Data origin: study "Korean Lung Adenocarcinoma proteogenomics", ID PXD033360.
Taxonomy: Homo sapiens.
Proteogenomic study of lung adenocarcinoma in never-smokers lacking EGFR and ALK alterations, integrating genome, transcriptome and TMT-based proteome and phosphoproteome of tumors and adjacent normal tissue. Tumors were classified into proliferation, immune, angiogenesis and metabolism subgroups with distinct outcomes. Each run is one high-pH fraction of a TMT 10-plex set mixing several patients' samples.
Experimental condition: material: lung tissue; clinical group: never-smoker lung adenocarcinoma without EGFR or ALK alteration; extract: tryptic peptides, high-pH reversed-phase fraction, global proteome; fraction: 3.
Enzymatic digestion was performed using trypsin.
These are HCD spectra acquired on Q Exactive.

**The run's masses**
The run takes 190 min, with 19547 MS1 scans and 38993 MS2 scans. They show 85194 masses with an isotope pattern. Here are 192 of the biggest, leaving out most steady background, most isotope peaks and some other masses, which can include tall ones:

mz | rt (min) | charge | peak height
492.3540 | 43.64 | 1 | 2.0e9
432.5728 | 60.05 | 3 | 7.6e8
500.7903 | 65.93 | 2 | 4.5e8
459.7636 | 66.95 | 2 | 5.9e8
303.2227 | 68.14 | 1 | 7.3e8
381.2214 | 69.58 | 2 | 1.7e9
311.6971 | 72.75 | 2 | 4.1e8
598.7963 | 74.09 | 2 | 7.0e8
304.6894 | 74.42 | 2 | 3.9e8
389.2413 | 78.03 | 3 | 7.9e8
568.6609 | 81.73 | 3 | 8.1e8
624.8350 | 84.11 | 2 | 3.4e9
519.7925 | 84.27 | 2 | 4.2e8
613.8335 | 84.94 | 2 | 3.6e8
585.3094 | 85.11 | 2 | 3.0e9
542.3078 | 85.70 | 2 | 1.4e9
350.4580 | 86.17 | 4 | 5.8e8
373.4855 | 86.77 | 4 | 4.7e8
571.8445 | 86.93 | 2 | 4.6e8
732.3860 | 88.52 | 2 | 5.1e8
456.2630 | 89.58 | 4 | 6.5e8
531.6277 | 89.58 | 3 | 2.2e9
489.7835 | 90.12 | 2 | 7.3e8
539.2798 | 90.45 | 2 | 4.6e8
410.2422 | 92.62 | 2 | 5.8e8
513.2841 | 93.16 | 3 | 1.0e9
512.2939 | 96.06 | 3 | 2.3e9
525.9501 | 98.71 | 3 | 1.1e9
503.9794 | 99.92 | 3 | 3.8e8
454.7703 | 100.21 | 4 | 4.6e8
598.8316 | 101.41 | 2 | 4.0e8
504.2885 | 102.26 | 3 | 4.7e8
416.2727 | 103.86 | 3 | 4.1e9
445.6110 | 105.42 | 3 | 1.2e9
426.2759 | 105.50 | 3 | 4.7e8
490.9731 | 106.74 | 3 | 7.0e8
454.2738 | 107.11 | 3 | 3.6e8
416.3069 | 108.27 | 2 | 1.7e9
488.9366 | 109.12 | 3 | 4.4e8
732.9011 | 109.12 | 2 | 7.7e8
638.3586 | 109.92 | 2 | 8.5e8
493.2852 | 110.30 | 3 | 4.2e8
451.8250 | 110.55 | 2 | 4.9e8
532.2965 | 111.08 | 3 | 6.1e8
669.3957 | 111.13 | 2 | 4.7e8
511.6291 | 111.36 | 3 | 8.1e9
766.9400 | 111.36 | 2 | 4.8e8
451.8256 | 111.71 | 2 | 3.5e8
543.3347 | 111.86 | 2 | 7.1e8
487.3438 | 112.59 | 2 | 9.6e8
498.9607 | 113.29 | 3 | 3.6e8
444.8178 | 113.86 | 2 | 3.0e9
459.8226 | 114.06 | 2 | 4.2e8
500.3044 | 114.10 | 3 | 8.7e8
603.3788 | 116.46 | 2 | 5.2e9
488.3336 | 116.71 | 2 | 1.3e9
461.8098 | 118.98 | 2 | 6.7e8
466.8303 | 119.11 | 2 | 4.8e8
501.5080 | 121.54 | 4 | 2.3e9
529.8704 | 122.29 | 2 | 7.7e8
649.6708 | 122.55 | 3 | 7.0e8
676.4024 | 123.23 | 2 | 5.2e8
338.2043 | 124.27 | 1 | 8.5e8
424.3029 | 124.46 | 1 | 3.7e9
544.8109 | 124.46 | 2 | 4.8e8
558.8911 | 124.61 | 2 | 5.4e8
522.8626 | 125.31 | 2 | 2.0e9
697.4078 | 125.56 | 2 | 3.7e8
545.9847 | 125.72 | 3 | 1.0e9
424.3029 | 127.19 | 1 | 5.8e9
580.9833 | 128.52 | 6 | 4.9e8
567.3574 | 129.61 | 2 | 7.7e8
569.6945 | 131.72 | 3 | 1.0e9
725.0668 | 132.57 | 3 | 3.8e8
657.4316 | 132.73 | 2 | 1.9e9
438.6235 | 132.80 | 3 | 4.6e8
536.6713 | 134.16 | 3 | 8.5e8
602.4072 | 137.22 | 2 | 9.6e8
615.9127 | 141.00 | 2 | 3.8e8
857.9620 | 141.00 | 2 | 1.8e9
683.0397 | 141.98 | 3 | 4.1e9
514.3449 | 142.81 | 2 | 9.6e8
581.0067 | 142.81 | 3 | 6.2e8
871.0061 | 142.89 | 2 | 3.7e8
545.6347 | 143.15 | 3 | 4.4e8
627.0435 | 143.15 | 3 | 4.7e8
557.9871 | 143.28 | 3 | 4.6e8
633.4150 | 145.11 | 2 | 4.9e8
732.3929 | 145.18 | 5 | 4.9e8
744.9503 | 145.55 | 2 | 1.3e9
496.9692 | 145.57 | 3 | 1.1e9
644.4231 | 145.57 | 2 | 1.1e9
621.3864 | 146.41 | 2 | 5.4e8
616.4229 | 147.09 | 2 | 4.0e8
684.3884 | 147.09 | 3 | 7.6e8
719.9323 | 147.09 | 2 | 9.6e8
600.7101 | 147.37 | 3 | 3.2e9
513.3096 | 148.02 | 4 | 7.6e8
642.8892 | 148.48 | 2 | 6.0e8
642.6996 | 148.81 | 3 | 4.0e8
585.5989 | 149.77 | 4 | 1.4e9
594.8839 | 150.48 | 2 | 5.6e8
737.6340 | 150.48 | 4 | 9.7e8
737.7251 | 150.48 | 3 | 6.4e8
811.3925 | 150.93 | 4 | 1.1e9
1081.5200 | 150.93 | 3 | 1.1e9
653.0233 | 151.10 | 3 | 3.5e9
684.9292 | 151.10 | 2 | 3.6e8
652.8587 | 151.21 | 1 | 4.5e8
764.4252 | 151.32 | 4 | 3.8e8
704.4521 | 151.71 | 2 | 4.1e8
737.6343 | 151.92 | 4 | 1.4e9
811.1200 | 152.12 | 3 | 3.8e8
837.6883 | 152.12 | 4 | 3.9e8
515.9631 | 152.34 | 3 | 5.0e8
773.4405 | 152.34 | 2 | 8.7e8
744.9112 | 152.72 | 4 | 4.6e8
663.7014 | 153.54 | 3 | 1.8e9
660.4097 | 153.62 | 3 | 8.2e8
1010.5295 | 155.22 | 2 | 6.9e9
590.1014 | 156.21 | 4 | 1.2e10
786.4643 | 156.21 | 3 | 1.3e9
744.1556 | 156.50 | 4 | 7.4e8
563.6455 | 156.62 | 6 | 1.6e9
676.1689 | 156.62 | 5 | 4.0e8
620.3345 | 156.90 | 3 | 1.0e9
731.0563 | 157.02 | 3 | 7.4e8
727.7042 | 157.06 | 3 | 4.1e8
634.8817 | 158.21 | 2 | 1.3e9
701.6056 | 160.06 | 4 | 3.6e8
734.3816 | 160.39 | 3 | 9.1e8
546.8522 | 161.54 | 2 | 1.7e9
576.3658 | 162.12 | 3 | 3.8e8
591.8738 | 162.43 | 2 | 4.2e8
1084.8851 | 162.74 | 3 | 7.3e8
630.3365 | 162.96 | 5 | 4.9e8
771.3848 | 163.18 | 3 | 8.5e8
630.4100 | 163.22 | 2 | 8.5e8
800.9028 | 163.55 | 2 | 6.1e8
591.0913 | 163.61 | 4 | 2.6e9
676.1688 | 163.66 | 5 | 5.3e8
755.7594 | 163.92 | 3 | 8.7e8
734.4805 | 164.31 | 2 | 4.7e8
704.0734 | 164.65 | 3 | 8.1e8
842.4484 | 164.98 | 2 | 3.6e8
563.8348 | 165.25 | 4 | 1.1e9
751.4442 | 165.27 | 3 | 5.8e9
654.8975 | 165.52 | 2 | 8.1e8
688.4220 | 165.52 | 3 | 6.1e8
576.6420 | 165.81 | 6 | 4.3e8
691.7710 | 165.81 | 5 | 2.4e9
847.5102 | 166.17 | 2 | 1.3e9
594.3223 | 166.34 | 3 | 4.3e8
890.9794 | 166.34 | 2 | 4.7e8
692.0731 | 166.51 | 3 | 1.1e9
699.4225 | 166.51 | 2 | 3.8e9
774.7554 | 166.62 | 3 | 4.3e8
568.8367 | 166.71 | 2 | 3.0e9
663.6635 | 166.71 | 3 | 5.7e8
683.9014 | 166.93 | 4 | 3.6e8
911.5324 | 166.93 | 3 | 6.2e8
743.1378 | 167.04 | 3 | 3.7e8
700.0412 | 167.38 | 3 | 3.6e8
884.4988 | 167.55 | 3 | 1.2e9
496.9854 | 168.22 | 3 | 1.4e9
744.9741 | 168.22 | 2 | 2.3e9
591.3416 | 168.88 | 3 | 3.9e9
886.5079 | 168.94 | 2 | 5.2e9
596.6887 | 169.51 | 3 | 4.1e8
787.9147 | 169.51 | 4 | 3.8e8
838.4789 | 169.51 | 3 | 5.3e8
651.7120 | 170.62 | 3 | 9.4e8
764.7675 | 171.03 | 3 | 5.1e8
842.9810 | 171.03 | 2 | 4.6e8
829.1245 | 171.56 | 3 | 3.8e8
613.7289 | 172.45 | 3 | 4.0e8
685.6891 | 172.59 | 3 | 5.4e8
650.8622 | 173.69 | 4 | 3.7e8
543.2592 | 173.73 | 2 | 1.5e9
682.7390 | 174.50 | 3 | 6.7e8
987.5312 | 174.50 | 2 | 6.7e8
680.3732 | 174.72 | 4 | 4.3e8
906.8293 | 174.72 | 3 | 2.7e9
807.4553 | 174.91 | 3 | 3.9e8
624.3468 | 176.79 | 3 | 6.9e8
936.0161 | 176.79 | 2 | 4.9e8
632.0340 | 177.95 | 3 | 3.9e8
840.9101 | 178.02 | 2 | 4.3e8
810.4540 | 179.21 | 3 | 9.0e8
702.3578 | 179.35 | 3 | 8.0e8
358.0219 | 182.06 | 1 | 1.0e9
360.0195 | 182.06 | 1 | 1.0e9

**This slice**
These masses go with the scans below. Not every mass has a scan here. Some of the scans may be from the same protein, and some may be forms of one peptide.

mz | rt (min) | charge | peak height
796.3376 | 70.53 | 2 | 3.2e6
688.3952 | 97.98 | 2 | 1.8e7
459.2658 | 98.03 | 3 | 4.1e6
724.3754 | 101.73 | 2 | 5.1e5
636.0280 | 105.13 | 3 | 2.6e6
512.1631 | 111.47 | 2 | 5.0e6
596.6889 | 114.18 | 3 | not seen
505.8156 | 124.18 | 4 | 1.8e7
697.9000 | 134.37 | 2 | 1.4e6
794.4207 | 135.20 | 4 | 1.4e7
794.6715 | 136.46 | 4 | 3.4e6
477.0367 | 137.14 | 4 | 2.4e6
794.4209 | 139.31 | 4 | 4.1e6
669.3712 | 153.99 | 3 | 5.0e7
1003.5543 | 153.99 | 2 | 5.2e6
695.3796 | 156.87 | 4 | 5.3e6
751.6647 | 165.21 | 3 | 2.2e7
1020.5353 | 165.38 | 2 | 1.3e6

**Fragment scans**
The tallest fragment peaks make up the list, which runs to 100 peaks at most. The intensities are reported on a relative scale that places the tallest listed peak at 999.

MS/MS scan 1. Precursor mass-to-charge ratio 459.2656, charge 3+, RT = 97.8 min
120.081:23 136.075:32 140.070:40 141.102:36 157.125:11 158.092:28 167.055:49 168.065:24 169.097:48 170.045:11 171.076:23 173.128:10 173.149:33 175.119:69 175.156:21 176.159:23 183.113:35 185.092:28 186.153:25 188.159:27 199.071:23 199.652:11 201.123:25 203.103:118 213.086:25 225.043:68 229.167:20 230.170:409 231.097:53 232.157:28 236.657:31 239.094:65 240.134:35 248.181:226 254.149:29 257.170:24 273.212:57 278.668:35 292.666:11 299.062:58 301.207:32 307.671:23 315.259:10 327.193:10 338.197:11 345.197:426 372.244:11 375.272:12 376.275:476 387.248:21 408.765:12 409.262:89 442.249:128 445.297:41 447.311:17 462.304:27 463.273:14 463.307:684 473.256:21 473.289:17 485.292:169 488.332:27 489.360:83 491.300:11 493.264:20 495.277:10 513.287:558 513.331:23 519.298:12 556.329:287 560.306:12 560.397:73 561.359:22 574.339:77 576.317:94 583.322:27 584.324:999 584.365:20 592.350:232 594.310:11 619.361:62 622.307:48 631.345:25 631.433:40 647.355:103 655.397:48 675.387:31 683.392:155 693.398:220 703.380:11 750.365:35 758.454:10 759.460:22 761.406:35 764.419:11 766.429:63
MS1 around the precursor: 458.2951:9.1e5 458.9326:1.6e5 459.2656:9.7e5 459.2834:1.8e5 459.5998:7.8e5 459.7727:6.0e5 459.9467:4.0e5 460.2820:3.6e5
Leading candidate: [TMT6plex]-DPAAVTESK[TMT6plex] (0.99)
Source protein: Signal peptide peptidase (HM13, Q8TCT9)
Labelled peaks: int(PA-CO) (141.102) | int(PA) (169.097) | int(VT-CO) (173.128) | int(VT-H2O) (183.113) | int(VT) (201.123) | int(TE-CO) (203.103) | int(TE-H2O) (213.086) | tag ion (230.170) | int(TE) (231.097) | y2²⁺ (232.157) | int(PAA) (240.134) | y4-H2O²⁺ (338.197) | b1 (345.197) | y1 (376.275) | b2 (442.249) | y2-H2O (445.297) | y2 (463.307) | a3 (485.292) | b3-H2O (495.277) | b3 (513.287) | a4 (556.329) | y3-H2O (574.339) | b4 (584.324) | y3 (592.350) | a5 (655.397) | y4-H2O (675.387) | b5 (683.392) | y4 (693.398) | b6-H2O (766.429)

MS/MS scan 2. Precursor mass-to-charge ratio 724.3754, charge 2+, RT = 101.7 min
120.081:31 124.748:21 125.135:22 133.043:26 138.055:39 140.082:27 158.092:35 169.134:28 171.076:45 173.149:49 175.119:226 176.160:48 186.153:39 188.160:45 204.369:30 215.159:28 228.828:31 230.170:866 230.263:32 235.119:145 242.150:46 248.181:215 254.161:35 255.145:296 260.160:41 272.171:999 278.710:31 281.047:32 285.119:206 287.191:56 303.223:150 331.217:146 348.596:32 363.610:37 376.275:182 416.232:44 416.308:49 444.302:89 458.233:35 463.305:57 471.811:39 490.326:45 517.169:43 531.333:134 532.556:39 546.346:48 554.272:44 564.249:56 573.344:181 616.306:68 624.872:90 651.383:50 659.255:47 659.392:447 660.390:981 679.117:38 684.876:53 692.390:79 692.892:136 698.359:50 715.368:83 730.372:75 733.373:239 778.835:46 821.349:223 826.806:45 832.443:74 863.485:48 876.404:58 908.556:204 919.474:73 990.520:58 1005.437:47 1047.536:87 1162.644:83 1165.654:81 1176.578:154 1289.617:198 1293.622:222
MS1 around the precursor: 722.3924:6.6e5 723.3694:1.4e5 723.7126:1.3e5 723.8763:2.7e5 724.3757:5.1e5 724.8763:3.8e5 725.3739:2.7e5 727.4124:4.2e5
Leading candidate: [TMT6plex]-TLEC[Carbamidomethyl]VSAGEPR (0.99)
Source protein: Basement membrane-specific heparan sulfate proteoglycan core protein (HSPG2, P98160)
Labelled peaks: imm C(cam) (133.043) | y1-NH3 (158.092) | y1 (175.119) | tag ion (230.170) | y2-H2O (254.161) | y2-NH3 (255.145) | y2 (272.171) | a1 (303.223) | b1 (331.217) | a2 (416.308) | b2 (444.302) | y4 (458.233) | b3 (573.344) | y6 (616.306) | y7 (715.368) | b4 (733.373) | b5 (832.443) | b6 (919.474) | b7 (990.520) | b8 (1047.536) | b9 (1176.578)

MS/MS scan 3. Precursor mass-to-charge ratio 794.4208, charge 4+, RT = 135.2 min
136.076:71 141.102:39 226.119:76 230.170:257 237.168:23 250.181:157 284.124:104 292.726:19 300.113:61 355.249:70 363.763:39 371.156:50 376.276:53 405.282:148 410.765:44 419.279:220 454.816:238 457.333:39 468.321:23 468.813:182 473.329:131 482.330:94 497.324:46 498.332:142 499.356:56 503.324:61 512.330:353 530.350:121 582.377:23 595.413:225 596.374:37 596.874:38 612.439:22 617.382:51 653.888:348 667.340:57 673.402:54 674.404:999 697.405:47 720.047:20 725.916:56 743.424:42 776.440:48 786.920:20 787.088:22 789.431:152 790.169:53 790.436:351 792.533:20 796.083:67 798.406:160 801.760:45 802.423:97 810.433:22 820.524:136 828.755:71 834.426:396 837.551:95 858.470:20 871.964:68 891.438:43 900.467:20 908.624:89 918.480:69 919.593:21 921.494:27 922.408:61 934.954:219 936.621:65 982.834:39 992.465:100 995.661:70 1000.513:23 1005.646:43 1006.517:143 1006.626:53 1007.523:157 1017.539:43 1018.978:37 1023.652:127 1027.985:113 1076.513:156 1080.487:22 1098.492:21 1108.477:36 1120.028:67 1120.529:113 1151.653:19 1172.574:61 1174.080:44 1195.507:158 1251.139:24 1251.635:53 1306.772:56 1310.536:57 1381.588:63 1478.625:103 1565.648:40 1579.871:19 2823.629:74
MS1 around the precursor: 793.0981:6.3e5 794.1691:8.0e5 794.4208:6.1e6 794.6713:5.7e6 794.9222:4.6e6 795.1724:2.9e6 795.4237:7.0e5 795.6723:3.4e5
Leading candidate: [TMT6plex]-LRLPQVSPADSGEYVC[Carbamidomethyl]RVEN[Deamidated]GSGPK[TMT6plex] (0.99)
Source protein: Basement membrane-specific heparan sulfate proteoglycan core protein (HSPG2, P98160)
Labelled peaks: imm Y (136.076) | int(PQ) (226.119) | tag ion (230.170) | y2²⁺ (237.168) | b2²⁺ (250.181) | int(PAD) (284.124) | b4²⁺ (355.249) | int(SPAD) (371.156) | y1 (376.276) | b5-NH3²⁺ (410.765) | b5²⁺ (419.279) | b6²⁺ (468.813) | y2 (473.329) | b2-NH3 (482.330) | b2 (499.356) | b7-H2O²⁺ (503.324) | b7²⁺ (512.330) | y3 (530.350) | b3-NH3 (595.413) | b9²⁺ (596.374) | b9²⁺ M+1 (596.874) | b3 (612.439) | y4 (617.382) | b10²⁺ (653.888) | y10²⁺ (667.340) | y5 (674.404) | b11²⁺ (697.405) | b17³⁺ (720.047) | b12²⁺ (725.916) | y6 (789.431) | precursor-NH3⁴⁺ (790.169) | b13²⁺ (790.436) | b19³⁺ (796.083) | y12²⁺ (798.406) | b5-NH3 (820.524) | b20³⁺ (834.426) | b5 (837.551) | b14²⁺ (871.964) | y14²⁺ (891.438) | y7-H2O (900.467) | a6 (908.624) | y7 (918.480) | b6-NH3 (919.593) | b15²⁺ (921.494) | y15²⁺ (934.954) | b6 (936.621) | y16²⁺ (992.465) | a7 (995.661) | y8-NH3 (1000.513) | b7-H2O (1005.646) | b7-NH3 (1006.626) | y8 (1017.539) | y17-H2O²⁺ (1018.978) | b7 (1023.652) | y17²⁺ (1027.985) | y18²⁺ (1076.513) | y19²⁺ (1120.028) | y19²⁺ M+1 (1120.529) | b20²⁺ (1251.139) | b20²⁺ M+1 (1251.635) | b10 (1306.772) | b13 (1579.871)

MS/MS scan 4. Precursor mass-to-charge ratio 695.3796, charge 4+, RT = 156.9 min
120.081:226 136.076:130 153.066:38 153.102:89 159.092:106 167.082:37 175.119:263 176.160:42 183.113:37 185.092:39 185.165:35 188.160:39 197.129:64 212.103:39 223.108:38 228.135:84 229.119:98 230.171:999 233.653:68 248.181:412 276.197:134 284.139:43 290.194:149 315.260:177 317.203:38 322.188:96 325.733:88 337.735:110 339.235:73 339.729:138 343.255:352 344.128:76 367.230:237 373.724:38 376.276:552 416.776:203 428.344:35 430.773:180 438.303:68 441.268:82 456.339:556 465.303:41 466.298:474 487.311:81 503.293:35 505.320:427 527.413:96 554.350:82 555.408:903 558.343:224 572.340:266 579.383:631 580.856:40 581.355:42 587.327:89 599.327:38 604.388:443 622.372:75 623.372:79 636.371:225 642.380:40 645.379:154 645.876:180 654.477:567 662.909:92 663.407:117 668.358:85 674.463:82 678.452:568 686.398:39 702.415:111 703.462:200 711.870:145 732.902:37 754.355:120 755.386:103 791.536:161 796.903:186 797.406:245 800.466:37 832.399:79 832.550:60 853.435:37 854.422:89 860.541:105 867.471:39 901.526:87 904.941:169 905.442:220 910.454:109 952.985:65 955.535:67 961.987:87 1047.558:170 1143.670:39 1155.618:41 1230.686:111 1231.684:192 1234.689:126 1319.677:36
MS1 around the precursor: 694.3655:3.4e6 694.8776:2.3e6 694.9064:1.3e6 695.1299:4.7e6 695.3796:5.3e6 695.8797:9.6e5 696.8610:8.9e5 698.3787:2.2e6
Leading candidate: [TMT6plex]-HVLVILTDM[Oxidation]SSYAEALREVSAAR picked at isotope +2 (0.99)
Source protein: V-type proton ATPase subunit B, brain isoform (ATP6V1B2, P21281) (or a close relative)
Labelled peaks: imm Y (136.076) | y1 (175.119) | tag ion (230.171) | b2²⁺ (233.653) | b3²⁺ (290.194) | a1 (339.235) | b4²⁺ (339.729) | b1 (367.230) | a2 (438.303) | b2 (466.298) | y5 (503.293) | b3 (579.383) | y12²⁺ (668.358) | b4 (678.452) | y13²⁺ (711.870) | y14²⁺ (755.386) | b5 (791.536) | y8 (901.526) | y9-NH3 (955.535) | y11-NH3 (1155.618)

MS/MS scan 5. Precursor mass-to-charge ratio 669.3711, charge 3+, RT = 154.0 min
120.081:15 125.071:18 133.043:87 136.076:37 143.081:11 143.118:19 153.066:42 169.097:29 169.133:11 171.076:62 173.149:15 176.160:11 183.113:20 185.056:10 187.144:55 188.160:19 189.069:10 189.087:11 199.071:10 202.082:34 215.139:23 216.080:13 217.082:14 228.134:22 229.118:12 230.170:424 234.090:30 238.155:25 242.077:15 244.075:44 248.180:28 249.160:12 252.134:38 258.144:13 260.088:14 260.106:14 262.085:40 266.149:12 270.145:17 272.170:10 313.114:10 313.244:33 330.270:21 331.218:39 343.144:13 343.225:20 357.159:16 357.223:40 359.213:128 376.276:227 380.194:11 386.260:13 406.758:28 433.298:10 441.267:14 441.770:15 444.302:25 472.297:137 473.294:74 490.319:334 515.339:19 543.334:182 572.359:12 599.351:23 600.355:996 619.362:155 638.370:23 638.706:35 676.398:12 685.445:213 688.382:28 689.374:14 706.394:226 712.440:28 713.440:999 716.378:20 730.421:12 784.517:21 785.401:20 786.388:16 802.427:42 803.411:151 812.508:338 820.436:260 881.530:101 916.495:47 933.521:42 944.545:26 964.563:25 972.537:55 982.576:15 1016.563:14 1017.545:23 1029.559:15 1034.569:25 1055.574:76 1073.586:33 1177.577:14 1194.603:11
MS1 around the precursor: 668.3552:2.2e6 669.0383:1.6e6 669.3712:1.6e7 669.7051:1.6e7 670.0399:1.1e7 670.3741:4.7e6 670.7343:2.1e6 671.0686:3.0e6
Leading candidate: [TMT6plex]-ELAGIVC[Carbamidomethyl]TLNSENK[TMT6plex] (0.99)
Source protein: THUMP domain-containing protein 1 (THUMPD1, Q9NXG2)
Labelled peaks: imm C(cam) (133.043) | int(TL-CO) (187.144) | int(SE-CO) (189.087) | int(SE-H2O) (199.071) | int(NS) (202.082) | int(TL) (215.139) | int(SE) (217.082) | int(LN) (228.134) | tag ion (230.170) | int(C[Carbamidomethyl]T-CO) (234.090) | int(C[Carbamidomethyl]T-H2O) (244.075) | int(VC[Carbamidomethyl]) (260.106) | int(C[Carbamidomethyl]T) (262.085) | a1 (331.218) | b1 (359.213) | y1 (376.276) | a2 (444.302) | b2 (472.297) | y2-NH3 (473.294) | y2 (490.319) | a3 (515.339) | b3 (543.334) | a4 (572.359) | b4 (600.355) | y3 (619.362) | a5 (685.445) | y4-H2O (688.382) | y4 (706.394) | b5 (713.440) | a6 (784.517) | y5-H2O (802.427) | y5-NH3 (803.411) | b6 (812.508) | y5 (820.436) | y6-NH3 (916.495) | y6 (933.521) | a7 (944.545) | b7 (972.537) | y7-H2O (1016.563) | y7-NH3 (1017.545) | y7 (1034.569) | b8-H2O (1055.574) | b8 (1073.586) | y8-NH3 (1177.577) | y8 (1194.603)

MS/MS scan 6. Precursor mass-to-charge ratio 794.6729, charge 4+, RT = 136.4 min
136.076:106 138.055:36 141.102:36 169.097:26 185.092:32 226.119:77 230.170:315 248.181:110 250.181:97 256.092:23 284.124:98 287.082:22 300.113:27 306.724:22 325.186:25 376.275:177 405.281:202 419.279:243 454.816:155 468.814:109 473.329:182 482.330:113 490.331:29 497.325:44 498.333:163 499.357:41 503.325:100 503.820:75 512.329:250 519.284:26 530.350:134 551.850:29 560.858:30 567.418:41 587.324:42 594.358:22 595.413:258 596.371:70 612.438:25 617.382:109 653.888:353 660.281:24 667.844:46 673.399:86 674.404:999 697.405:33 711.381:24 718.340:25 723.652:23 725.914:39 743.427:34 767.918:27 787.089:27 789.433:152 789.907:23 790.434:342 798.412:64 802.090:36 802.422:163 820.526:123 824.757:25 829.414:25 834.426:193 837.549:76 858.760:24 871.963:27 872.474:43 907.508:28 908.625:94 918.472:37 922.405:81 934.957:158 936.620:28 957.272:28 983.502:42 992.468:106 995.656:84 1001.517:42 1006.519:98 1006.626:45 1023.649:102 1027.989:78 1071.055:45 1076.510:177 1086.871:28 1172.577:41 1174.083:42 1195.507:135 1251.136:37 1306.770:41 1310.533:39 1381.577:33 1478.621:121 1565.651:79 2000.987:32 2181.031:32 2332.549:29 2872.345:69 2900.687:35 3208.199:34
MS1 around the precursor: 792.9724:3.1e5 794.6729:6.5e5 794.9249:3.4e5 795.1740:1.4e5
Leading candidate: [TMT6plex]-LRLPQVSPADSGEYVC[Carbamidomethyl]RVEN[Deamidated]GSGPK[TMT6plex] picked at isotope +1 (0.90)
Source protein: Basement membrane-specific heparan sulfate proteoglycan core protein (HSPG2, P98160)
Labelled peaks: imm Y (136.076) | int(PA-CO) (141.102) | int(PA) (169.097) | int(SP) (185.092) | int(PQ) (226.119) | tag ion (230.170) | b2²⁺ (250.181) | int(PAD) (284.124) | b3²⁺ (306.724) | int(PQV) (325.186) | y1 (376.275) | b5²⁺ (419.279) | b6²⁺ (468.814) | y2 (473.329) | b2-NH3 (482.330) | b2 (499.357) | b7-H2O²⁺ (503.325) | b7-NH3²⁺ (503.820) | b7²⁺ (512.329) | y3 (530.350) | b8-H2O²⁺ (551.850) | b8²⁺ (560.858) | y9²⁺ (587.324) | b3-NH3 (595.413) | b9²⁺ (596.371) | b3 (612.438) | y4 (617.382) | b10²⁺ (653.888) | y5 (674.404) | b11²⁺ (697.405) | b12²⁺ (725.914) | y6 (789.433) | b13²⁺ (790.434) | y12²⁺ (798.412) | b5-NH3 (820.526) | b20³⁺ (834.426) | b5 (837.549) | b14²⁺ (871.963) | a6 (908.625) | y7 (918.472) | y15²⁺ (934.957) | b6 (936.620) | y16²⁺ (992.468) | a7 (995.656) | b16²⁺ (1001.517) | b7-NH3 (1006.626) | b7 (1023.649) | y17²⁺ (1027.989) | b17-NH3²⁺ (1071.055) | y18²⁺ (1076.510) | b20²⁺ (1251.136) | b10 (1306.770)

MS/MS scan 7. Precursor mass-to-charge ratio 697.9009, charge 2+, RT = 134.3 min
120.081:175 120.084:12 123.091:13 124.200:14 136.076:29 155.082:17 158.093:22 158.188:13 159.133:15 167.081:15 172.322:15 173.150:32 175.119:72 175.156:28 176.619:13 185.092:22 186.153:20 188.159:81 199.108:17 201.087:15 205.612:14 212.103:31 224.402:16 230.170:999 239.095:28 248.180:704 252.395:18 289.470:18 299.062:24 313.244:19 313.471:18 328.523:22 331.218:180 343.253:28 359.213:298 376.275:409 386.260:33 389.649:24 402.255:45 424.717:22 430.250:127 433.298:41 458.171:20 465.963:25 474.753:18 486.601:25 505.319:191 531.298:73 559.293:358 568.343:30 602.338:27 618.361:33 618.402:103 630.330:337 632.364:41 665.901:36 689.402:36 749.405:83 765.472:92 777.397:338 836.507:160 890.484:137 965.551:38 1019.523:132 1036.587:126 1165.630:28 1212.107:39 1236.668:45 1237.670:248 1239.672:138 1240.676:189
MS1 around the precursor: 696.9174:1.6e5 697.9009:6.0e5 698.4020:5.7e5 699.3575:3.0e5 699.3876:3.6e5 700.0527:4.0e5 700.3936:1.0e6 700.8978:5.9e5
Leading candidate: [TMT6plex]-EAEAFLEK[TMT6plex] (0.99)
Source protein: Matrix metalloproteinase-28 (MMP28, Q9H239)
Labelled peaks: imm F (120.081) | int(AE) (201.087) | tag ion (230.170) | a1 (331.218) | b1 (359.213) | y1 (376.275) | a2 (402.255) | b2 (430.250) | y2 (505.319) | a3 (531.298) | b3 (559.293) | a4 (602.338) | y3 (618.402) | b4 (630.330) | a5 (749.405) | y4 (765.472) | b5 (777.397) | y5 (836.507) | b6 (890.484) | y6 (965.551) | b7 (1019.523) | y7 (1036.587)

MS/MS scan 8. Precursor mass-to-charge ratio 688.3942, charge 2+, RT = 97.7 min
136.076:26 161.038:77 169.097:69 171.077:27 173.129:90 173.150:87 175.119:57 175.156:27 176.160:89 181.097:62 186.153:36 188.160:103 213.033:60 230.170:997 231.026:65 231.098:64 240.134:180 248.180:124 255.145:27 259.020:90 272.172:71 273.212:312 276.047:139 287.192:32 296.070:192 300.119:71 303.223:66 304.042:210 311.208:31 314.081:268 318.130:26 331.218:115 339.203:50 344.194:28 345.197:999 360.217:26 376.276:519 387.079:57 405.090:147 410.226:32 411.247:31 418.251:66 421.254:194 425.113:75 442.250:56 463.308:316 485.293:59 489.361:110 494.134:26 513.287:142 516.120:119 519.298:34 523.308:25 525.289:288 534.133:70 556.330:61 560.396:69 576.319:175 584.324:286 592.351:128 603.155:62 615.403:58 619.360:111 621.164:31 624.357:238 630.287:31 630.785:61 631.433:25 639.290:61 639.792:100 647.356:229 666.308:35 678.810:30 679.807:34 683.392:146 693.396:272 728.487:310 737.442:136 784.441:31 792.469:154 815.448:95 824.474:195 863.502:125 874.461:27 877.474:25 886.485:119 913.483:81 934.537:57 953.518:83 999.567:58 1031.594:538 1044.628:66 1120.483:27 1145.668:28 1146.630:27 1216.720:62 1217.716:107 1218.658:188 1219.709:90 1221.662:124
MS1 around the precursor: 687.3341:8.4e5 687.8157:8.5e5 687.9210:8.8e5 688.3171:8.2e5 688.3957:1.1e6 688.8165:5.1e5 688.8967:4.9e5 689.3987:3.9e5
Same neutral mass as scan 1, in a different charge state and at about the same time. The peaks in common include that scan's b2, b3, b4, b5, y1, y2, y3 and y4.
Leading candidate: [TMT6plex]-DPAAVTESK[TMT6plex] (0.99)
Source protein: Signal peptide peptidase (HM13, Q8TCT9)
Labelled peaks: tag ion (230.170) | int(PAA) (240.134) | int(TES-H2O) (300.119) | int(TES) (318.130) | int(PAAV) (339.203) | b1 (345.197) | y1 (376.276) | b2 (442.250) | y2 (463.308) | a3 (485.293) | b3 (513.287) | a4 (556.330) | b4 (584.324) | y3 (592.351) | b5 (683.392) | y4 (693.396) | b6 (784.441) | y5 (792.469) | y6 (863.502) | b7 (913.483) | y7 (934.537) | y8 (1031.594)

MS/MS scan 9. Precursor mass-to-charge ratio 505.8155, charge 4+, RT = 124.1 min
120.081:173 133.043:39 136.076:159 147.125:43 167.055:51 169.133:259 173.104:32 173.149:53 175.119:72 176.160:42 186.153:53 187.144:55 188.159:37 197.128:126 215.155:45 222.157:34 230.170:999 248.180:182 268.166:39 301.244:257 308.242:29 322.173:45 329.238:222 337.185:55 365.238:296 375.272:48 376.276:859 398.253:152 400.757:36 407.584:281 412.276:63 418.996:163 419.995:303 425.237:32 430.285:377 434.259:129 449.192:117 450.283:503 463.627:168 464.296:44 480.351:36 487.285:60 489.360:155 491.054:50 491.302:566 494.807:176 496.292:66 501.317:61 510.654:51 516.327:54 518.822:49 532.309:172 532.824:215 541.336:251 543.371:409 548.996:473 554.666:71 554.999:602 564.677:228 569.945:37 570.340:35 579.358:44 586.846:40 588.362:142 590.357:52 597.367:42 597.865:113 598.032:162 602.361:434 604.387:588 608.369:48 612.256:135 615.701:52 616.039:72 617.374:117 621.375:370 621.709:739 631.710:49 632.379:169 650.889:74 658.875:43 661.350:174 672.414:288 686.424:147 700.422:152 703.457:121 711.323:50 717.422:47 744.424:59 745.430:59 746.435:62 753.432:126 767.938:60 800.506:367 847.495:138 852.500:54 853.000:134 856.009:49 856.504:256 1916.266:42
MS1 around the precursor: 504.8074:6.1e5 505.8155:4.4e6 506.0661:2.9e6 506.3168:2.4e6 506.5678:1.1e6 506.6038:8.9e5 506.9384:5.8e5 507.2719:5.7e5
Leading candidate: no peptide assigned

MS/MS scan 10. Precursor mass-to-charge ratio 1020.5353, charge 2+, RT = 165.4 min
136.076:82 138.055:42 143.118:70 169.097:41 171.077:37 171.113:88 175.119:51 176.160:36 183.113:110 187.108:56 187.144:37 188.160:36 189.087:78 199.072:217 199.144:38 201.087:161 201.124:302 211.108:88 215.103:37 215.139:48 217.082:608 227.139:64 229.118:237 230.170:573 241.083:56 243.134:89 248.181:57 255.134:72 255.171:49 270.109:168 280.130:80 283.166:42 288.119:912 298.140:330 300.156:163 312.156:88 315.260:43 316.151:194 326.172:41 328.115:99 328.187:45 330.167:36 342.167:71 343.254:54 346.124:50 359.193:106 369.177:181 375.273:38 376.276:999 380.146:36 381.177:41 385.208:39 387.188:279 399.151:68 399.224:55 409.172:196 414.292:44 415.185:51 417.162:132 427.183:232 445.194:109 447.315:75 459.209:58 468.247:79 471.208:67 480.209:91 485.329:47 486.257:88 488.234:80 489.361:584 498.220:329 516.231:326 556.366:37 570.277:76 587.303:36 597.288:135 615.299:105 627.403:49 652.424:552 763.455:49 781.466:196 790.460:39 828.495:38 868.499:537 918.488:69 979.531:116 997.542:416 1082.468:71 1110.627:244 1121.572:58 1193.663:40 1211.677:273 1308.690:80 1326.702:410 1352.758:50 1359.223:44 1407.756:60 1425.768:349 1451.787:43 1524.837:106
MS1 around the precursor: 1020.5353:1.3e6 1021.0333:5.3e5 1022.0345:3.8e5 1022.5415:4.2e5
Leading candidate: EVSEAVVDTLESEYLK[TMT6plex] (0.99)
Source protein: Basement membrane-specific heparan sulfate proteoglycan core protein (HSPG2, P98160)
Labelled peaks: imm Y (136.076) | int(AV-CO) (143.118) | int(VS-H2O) (169.097) | int(AV) (171.113) | int(VS) (187.108) | int(TL-CO) (187.144) | int(SE-CO) (189.087) | int(SE-H2O) (199.072) | int(VV) (199.144) | int(EA) (201.087) | a2 (201.124) | b2-H2O (211.108) | int(VD) (215.103) | int(TL) (215.139) | int(SE) (217.082) | b2 (229.118) | tag ion (230.170) | int(LE) (243.134) | int(SEA-H2O) (270.109) | int(SEA) (288.119) | b3-H2O (298.140) | int(EAV) (300.156) | int(DTL-H2O) (312.156) | b3 (316.151) | int(ESE-H2O) (328.115) | int(DTL) (330.167) | int(ESE) (346.124) | y1 (376.276) | int(SEY) (380.146) | int(AVVD) (385.208) | int(VSEA) (387.188) | int(EAVV) (399.224) | b4-H2O (427.183) | b4 (445.194) | int(DTLE) (459.209) | a5 (488.234) | y2 (489.361) | b5-H2O (498.220) | b5 (516.231) | a6 (587.303) | b6-H2O (597.288) | b6 (615.299) | y3 (652.424) | y4-H2O (763.455) | y4 (781.466) | y5 (868.499) | y6-H2O (979.531) | y6 (997.542) | y7 (1110.627) | y8-H2O (1193.663) | y8 (1211.677) | y9-H2O (1308.690) | y9 (1326.702) | y10-H2O (1407.756) | y10 (1425.768) | y11 (1524.837)

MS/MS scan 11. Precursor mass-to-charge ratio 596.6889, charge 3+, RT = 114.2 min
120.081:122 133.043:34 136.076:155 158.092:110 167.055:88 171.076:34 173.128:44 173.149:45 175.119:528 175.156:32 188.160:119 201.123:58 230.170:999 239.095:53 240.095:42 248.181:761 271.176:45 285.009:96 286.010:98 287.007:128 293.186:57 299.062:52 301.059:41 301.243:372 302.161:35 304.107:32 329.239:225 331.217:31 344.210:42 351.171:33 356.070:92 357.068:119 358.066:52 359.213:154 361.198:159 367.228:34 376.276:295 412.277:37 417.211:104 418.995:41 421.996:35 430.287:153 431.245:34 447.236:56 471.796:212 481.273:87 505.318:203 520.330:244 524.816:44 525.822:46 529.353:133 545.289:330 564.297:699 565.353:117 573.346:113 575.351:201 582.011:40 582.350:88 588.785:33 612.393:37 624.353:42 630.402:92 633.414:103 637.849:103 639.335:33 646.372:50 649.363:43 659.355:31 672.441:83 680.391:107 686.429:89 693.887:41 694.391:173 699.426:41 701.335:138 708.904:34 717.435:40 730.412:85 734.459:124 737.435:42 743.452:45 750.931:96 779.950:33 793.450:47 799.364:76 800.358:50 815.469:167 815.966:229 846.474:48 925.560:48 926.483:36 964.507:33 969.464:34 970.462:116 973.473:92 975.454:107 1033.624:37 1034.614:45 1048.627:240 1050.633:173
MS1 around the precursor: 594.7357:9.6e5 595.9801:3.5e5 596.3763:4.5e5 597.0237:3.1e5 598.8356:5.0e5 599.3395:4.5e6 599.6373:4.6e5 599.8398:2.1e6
Leading candidate: [TMT6plex]-VTVTSEGGRGTLIIR (0.99)
Source protein: Basement membrane-specific heparan sulfate proteoglycan core protein (HSPG2, P98160)
Labelled peaks: y1-NH3 (158.092) | y1 (175.119) | tag ion (230.170) | y2-NH3 (271.176) | a1 (301.243) | b1 (329.239) | b2-H2O (412.277) | b2 (430.287) | y9²⁺ (471.796) | b3 (529.353) | b4-H2O (612.393) | b4 (630.402) | b11²⁺ (637.849) | y6 (672.441) | b12²⁺ (694.391) | b5-H2O (699.426) | b5 (717.435) | y14²⁺ (730.412) | b13²⁺ (750.931) | b6 (846.474) | y9-NH3 (925.560)

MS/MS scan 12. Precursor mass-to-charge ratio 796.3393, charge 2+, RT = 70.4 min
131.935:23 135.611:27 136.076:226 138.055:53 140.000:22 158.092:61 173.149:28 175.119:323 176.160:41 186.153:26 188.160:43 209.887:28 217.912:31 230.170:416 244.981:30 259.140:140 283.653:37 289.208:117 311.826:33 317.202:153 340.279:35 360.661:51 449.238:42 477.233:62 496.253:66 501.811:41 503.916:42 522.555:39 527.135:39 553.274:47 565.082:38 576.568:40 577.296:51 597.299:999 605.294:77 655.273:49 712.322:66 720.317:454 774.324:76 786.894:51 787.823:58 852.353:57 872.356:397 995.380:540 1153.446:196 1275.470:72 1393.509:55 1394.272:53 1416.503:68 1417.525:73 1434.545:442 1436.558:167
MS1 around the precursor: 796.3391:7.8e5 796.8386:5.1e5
Leading candidate: [TMT6plex]-SC[Carbamidomethyl]QDC[Carbamidomethyl]DTGYTR (0.99)
Source protein: Basement membrane-specific heparan sulfate proteoglycan core protein (HSPG2, P98160)
Labelled peaks: imm Y (136.076) | y1-NH3 (158.092) | y1 (175.119) | tag ion (230.170) | y2-NH3 (259.140) | a1 (289.208) | b1 (317.202) | a2 (449.238) | b2 (477.233) | y4 (496.253) | a3 (577.296) | y5 (597.299) | b3 (605.294) | y6 (712.322) | b4 (720.317) | precursor-NH3²⁺ (787.823) | y7 (872.356) | b6 (995.380) | b8 (1153.446) | y10 (1275.470)

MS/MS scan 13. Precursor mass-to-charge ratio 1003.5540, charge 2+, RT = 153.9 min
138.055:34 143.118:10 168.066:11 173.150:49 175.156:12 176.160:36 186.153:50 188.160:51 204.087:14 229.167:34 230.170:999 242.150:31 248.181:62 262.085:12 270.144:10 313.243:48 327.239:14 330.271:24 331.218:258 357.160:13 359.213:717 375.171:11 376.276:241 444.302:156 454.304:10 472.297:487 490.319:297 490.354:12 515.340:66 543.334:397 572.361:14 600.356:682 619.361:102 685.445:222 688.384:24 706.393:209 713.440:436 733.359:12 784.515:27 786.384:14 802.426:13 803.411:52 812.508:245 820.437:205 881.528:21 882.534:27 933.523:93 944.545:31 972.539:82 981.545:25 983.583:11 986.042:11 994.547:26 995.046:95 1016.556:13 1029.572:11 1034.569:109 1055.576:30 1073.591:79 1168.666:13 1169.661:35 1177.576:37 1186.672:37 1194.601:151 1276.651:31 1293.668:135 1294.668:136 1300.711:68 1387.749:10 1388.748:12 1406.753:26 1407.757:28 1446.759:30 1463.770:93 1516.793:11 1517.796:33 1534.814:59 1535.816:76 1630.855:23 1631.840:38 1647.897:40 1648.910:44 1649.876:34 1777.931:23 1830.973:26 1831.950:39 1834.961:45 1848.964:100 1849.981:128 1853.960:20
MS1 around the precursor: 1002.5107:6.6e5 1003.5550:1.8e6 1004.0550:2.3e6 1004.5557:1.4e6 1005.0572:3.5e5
Same neutral mass as scan 5, at another charge and at about the same time. Recurring here: scan 5's y1, y2, y3, y4, y5, y6, y7 and y8.
Leading candidate: [TMT6plex]-ELAGIVC[Carbamidomethyl]TLNSENK[TMT6plex] (0.99)
Source protein: THUMP domain-containing protein 1 (THUMPD1, Q9NXG2)
Labelled peaks: tag ion (230.170) | int(LAG) (242.150) | int(C[Carbamidomethyl]T) (262.085) | a1 (331.218) | int(C[Carbamidomethyl]TL-H2O) (357.160) | b1 (359.213) | int(C[Carbamidomethyl]TL) (375.171) | y1 (376.276) | a2 (444.302) | b2 (472.297) | y2 (490.319) | a3 (515.340) | b3 (543.334) | a4 (572.361) | b4 (600.356) | y3 (619.361) | a5 (685.445) | y4-H2O (688.384) | y4 (706.393) | b5 (713.440) | a6 (784.515) | y5-H2O (802.426) | y5-NH3 (803.411) | b6 (812.508) | y5 (820.437) | y6 (933.523) | a7 (944.545) | b7 (972.539) | precursor-H2O²⁺ (994.547) | precursor-NH3²⁺ (995.046) | y7-H2O (1016.556) | y7 (1034.569) | b8-H2O (1055.576) | b8 (1073.591) | b9-H2O (1168.666) | y8-NH3 (1177.576) | b9 (1186.672) | y8 (1194.601) | y9-NH3 (1276.651) | y9 (1293.668) | y9 M+1 (1294.668) | b10 (1300.711) | b11 (1387.749) | y10-H2O (1388.748) | y10 (1406.753) | y10 M+1 (1407.757) | y11-NH3 (1446.759) | y11 (1463.770) | b12 (1516.793) | y12-NH3 (1517.796) | y12 (1534.814) | y12 M+1 (1535.816) | y13 (1647.897) | y13 M+1 (1648.910)

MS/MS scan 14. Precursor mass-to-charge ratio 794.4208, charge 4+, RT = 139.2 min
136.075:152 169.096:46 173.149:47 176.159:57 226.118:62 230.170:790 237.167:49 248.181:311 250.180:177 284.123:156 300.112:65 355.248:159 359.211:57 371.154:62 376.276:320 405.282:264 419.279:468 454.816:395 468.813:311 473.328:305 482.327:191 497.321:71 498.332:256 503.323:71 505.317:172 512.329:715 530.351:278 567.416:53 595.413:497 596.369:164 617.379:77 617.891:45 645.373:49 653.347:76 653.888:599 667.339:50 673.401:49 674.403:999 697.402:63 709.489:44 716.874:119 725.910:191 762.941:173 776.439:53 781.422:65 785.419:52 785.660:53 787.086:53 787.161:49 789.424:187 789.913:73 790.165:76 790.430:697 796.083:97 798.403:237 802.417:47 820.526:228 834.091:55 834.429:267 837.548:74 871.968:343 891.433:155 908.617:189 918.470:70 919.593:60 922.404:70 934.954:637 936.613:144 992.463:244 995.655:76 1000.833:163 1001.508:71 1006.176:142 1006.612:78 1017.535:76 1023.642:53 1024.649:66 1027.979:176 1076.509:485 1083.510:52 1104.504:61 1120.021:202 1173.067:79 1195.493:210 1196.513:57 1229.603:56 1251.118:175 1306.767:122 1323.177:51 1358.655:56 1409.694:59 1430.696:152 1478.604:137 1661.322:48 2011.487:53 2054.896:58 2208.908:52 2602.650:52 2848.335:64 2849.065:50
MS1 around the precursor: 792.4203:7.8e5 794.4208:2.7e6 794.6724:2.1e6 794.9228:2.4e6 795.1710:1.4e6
The same precursor as scan 3, but 4 min later. Recurring here: that scan's y10²⁺, y12²⁺, y14²⁺, y15²⁺, y16²⁺, y17²⁺, y18²⁺ and y19²⁺.
Leading candidate: [TMT6plex]-LRLPQVSPADSGEYVC[Carbamidomethyl]RVEN[Deamidated]GSGPK[TMT6plex] (0.99)
Source protein: Basement membrane-specific heparan sulfate proteoglycan core protein (HSPG2, P98160)
Labelled peaks: imm Y (136.075) | int(PA) (169.096) | int(PQ) (226.118) | tag ion (230.170) | y2²⁺ (237.167) | b2²⁺ (250.180) | int(PAD) (284.123) | b4²⁺ (355.248) | int(SPAD) (371.154) | y1 (376.276) | b5²⁺ (419.279) | b6²⁺ (468.813) | y2 (473.328) | b2-NH3 (482.327) | b7-H2O²⁺ (503.323) | b7²⁺ (512.329) | y3 (530.351) | b3-NH3 (595.413) | b9²⁺ (596.369) | y4 (617.379) | b10-NH3²⁺ (645.373) | b10²⁺ (653.888) | y10²⁺ (667.339) | y5 (674.403) | b11²⁺ (697.402) | b4 (709.489) | y11²⁺ (716.874) | b12²⁺ (725.910) | b13-H2O²⁺ (781.422) | y6 (789.424) | precursor-H2O⁴⁺ (789.913) | precursor-NH3⁴⁺ (790.165) | b13²⁺ (790.430) | b19³⁺ (796.083) | y12²⁺ (798.403) | b5-NH3 (820.526) | b20³⁺ (834.429) | b5 (837.548) | b14²⁺ (871.968) | y14²⁺ (891.433) | a6 (908.617) | y7 (918.470) | b6-NH3 (919.593) | y15²⁺ (934.954) | b6 (936.613) | y16²⁺ (992.463) | a7 (995.655) | b16²⁺ (1001.508) | b7-NH3 (1006.612) | y8 (1017.535) | b7 (1023.642) | b7 M+1 (1024.649) | y17²⁺ (1027.979) | y18²⁺ (1076.509) | y19²⁺ (1120.021) | b20²⁺ (1251.118) | b10 (1306.767) | b22²⁺ (1323.177)

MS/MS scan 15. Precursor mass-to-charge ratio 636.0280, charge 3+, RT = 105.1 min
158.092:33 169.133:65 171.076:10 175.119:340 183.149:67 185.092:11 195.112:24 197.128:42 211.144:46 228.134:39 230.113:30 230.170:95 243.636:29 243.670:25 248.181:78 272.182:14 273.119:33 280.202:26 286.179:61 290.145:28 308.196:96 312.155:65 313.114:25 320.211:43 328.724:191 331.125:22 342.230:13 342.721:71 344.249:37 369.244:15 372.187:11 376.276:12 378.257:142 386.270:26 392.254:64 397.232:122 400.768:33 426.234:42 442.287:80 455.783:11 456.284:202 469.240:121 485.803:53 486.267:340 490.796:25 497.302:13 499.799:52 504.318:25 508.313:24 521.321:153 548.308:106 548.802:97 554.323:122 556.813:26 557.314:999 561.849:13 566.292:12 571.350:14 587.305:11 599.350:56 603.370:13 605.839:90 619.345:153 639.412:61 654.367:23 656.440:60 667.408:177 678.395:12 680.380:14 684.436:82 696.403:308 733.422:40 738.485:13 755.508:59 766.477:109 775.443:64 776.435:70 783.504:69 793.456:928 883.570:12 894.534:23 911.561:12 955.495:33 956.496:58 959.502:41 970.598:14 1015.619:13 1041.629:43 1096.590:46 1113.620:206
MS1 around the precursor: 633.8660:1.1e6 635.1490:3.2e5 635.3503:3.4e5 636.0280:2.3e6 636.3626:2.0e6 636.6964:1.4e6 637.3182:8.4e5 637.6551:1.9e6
Leading candidate: [TMT6plex]-RQGIVQSDPPIPVDR (0.99)
Source protein: ADP-ribosylation factor-binding protein GGA3 (GGA3, Q9NZ52)
Labelled peaks: y1-NH3 (158.092) | int(PV-CO) (169.133) | y1 (175.119) | int(PI-CO) (183.149) | y3²⁺ (195.112) | int(PV) (197.128) | int(PI) (211.144) | int(VQ) (228.134) | tag ion (230.170) | y4²⁺ (243.636) | y2-NH3 (273.119) | b3²⁺ (286.179) | y2 (290.145) | int(PPI) (308.196) | int(PVD) (312.155) | int(QSD-H2O) (313.114) | int(QSD) (331.125) | b4²⁺ (342.721) | y3-NH3 (372.187) | b1 (386.270) | b5²⁺ (392.254) | y7²⁺ (397.232) | b6²⁺ (456.284) | y4-NH3 (469.240) | y4 (486.267) | b7-H2O²⁺ (490.796) | b2-NH3 (497.302) | b7²⁺ (499.799) | int(PPIPV) (504.318) | b8-H2O²⁺ (548.308) | b8-NH3²⁺ (548.802) | b3-NH3 (554.323) | b8²⁺ (557.314) | b3 (571.350) | y5 (599.350) | b9²⁺ (605.839) | int(PPIPVD) (619.345) | b10²⁺ (654.367) | a4 (656.440) | b4-NH3 (667.408) | y6-H2O (678.395) | b4 (684.436) | y6 (696.403) | a5 (755.508) | b5-NH3 (766.477) | y7-H2O (775.443) | y7-NH3 (776.435) | b5 (783.504) | y7 (793.456) | a6 (883.570) | b6-NH3 (894.534) | b6 (911.561) | b8-NH3 (1096.590) | b8 (1113.620)

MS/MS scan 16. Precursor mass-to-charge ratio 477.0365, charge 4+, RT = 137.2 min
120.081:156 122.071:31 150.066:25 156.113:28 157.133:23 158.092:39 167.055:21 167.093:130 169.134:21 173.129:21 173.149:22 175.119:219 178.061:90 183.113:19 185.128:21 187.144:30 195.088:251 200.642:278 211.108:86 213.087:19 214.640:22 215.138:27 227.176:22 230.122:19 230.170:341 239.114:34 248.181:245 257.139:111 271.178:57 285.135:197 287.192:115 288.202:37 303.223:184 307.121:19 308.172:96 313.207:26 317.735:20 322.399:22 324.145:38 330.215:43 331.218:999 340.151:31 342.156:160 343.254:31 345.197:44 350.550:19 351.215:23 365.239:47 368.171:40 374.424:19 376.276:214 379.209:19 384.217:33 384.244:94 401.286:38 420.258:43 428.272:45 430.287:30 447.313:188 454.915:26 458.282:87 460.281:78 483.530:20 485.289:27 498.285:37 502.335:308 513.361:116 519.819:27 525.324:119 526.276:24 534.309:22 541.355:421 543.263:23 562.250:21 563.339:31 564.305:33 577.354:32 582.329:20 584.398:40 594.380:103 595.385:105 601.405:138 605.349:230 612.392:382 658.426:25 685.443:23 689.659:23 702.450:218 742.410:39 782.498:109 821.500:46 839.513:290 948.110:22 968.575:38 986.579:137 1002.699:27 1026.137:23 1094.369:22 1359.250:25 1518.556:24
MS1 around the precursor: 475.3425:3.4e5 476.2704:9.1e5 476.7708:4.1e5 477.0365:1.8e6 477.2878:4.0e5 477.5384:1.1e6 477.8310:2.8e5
Leading candidate: [TMT6plex]-TPLALGHFHTVTLLR (0.99)
Source protein: Basement membrane-specific heparan sulfate proteoglycan core protein (HSPG2, P98160)
Labelled peaks: imm F (120.081) | int(LA-CO) (157.133) | y1-NH3 (158.092) | int(GH-CO) (167.093) | y1 (175.119) | int(LA) (185.128) | int(TL-CO) (187.144) | int(GH) (195.088) | int(TL) (215.138) | int(LL) (227.176) | tag ion (230.170) | int(HT) (239.114) | int(HF-CO) (257.139) | y2-NH3 (271.178) | int(HF) (285.135) | y2 (288.202) | a1 (303.223) | int(LGH) (308.172) | b1 (331.218) | int(GHF) (342.156) | int(ALGH) (379.209) | y3 (401.286) | y7²⁺ (420.258) | b2 (428.272) | b7²⁺ (460.281) | y4 (502.335) | a3 (513.361) | b3 (541.355) | a4 (584.398) | b4-H2O (594.380) | y5 (601.405) | b4 (612.392) | y6 (702.450) | b6 (782.498) | y7-H2O (821.500) | y7 (839.513) | y8-H2O (968.575) | y8 (986.579)

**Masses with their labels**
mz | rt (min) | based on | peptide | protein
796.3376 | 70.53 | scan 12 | [TMT6plex]-SC[Carbamidomethyl]QDC[Carbamidomethyl]DTGYTR | HSPG2
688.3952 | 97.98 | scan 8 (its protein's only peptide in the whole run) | [TMT6plex]-DPAAVTESK[TMT6plex] | HM13 (rests on one peptide)
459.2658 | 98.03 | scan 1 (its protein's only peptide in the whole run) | [TMT6plex]-DPAAVTESK[TMT6plex] | HM13 (rests on one peptide)
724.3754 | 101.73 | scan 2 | [TMT6plex]-TLEC[Carbamidomethyl]VSAGEPR | HSPG2
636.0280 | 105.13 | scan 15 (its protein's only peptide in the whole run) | [TMT6plex]-RQGIVQSDPPIPVDR | GGA3 (rests on one peptide)
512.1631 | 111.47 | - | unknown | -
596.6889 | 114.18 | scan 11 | [TMT6plex]-VTVTSEGGRGTLIIR | HSPG2
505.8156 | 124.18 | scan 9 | unknown | -
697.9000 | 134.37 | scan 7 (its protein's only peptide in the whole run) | [TMT6plex]-EAEAFLEK[TMT6plex] | MMP28 (rests on one peptide)
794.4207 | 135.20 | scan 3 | [TMT6plex]-LRLPQVSPADSGEYVC[Carbamidomethyl]RVEN[Deamidated]GSGPK[TMT6plex] | HSPG2
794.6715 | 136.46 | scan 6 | [TMT6plex]-LRLPQVSPADSGEYVC[Carbamidomethyl]RVEN[Deamidated]GSGPK[TMT6plex] picked at isotope +1 | HSPG2
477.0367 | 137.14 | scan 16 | [TMT6plex]-TPLALGHFHTVTLLR | HSPG2
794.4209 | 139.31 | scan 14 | [TMT6plex]-LRLPQVSPADSGEYVC[Carbamidomethyl]RVEN[Deamidated]GSGPK[TMT6plex] | HSPG2
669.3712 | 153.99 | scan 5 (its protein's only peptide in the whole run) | [TMT6plex]-ELAGIVC[Carbamidomethyl]TLNSENK[TMT6plex] | THUMPD1 (rests on one peptide)
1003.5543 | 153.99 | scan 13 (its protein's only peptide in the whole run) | [TMT6plex]-ELAGIVC[Carbamidomethyl]TLNSENK[TMT6plex] | THUMPD1 (rests on one peptide)
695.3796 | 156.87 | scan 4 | [TMT6plex]-HVLVILTDM[Oxidation]SSYAEALREVSAAR picked at isotope +2 | ATP6V1B2 (or a close relative)
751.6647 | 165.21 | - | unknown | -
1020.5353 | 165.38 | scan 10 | EVSEAVVDTLESEYLK[TMT6plex] | HSPG2

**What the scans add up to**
- Scans 2, 3, 6, 10, 11, 12, 14 and 16: 6 peptides of Basement membrane-specific heparan sulfate proteoglycan core protein (HSPG2, P98160). These scans cover residues 110-125, 453-467, 1136-1146, 2102-2126, 3131-3141 and 3750-3764 of its 4391 residues.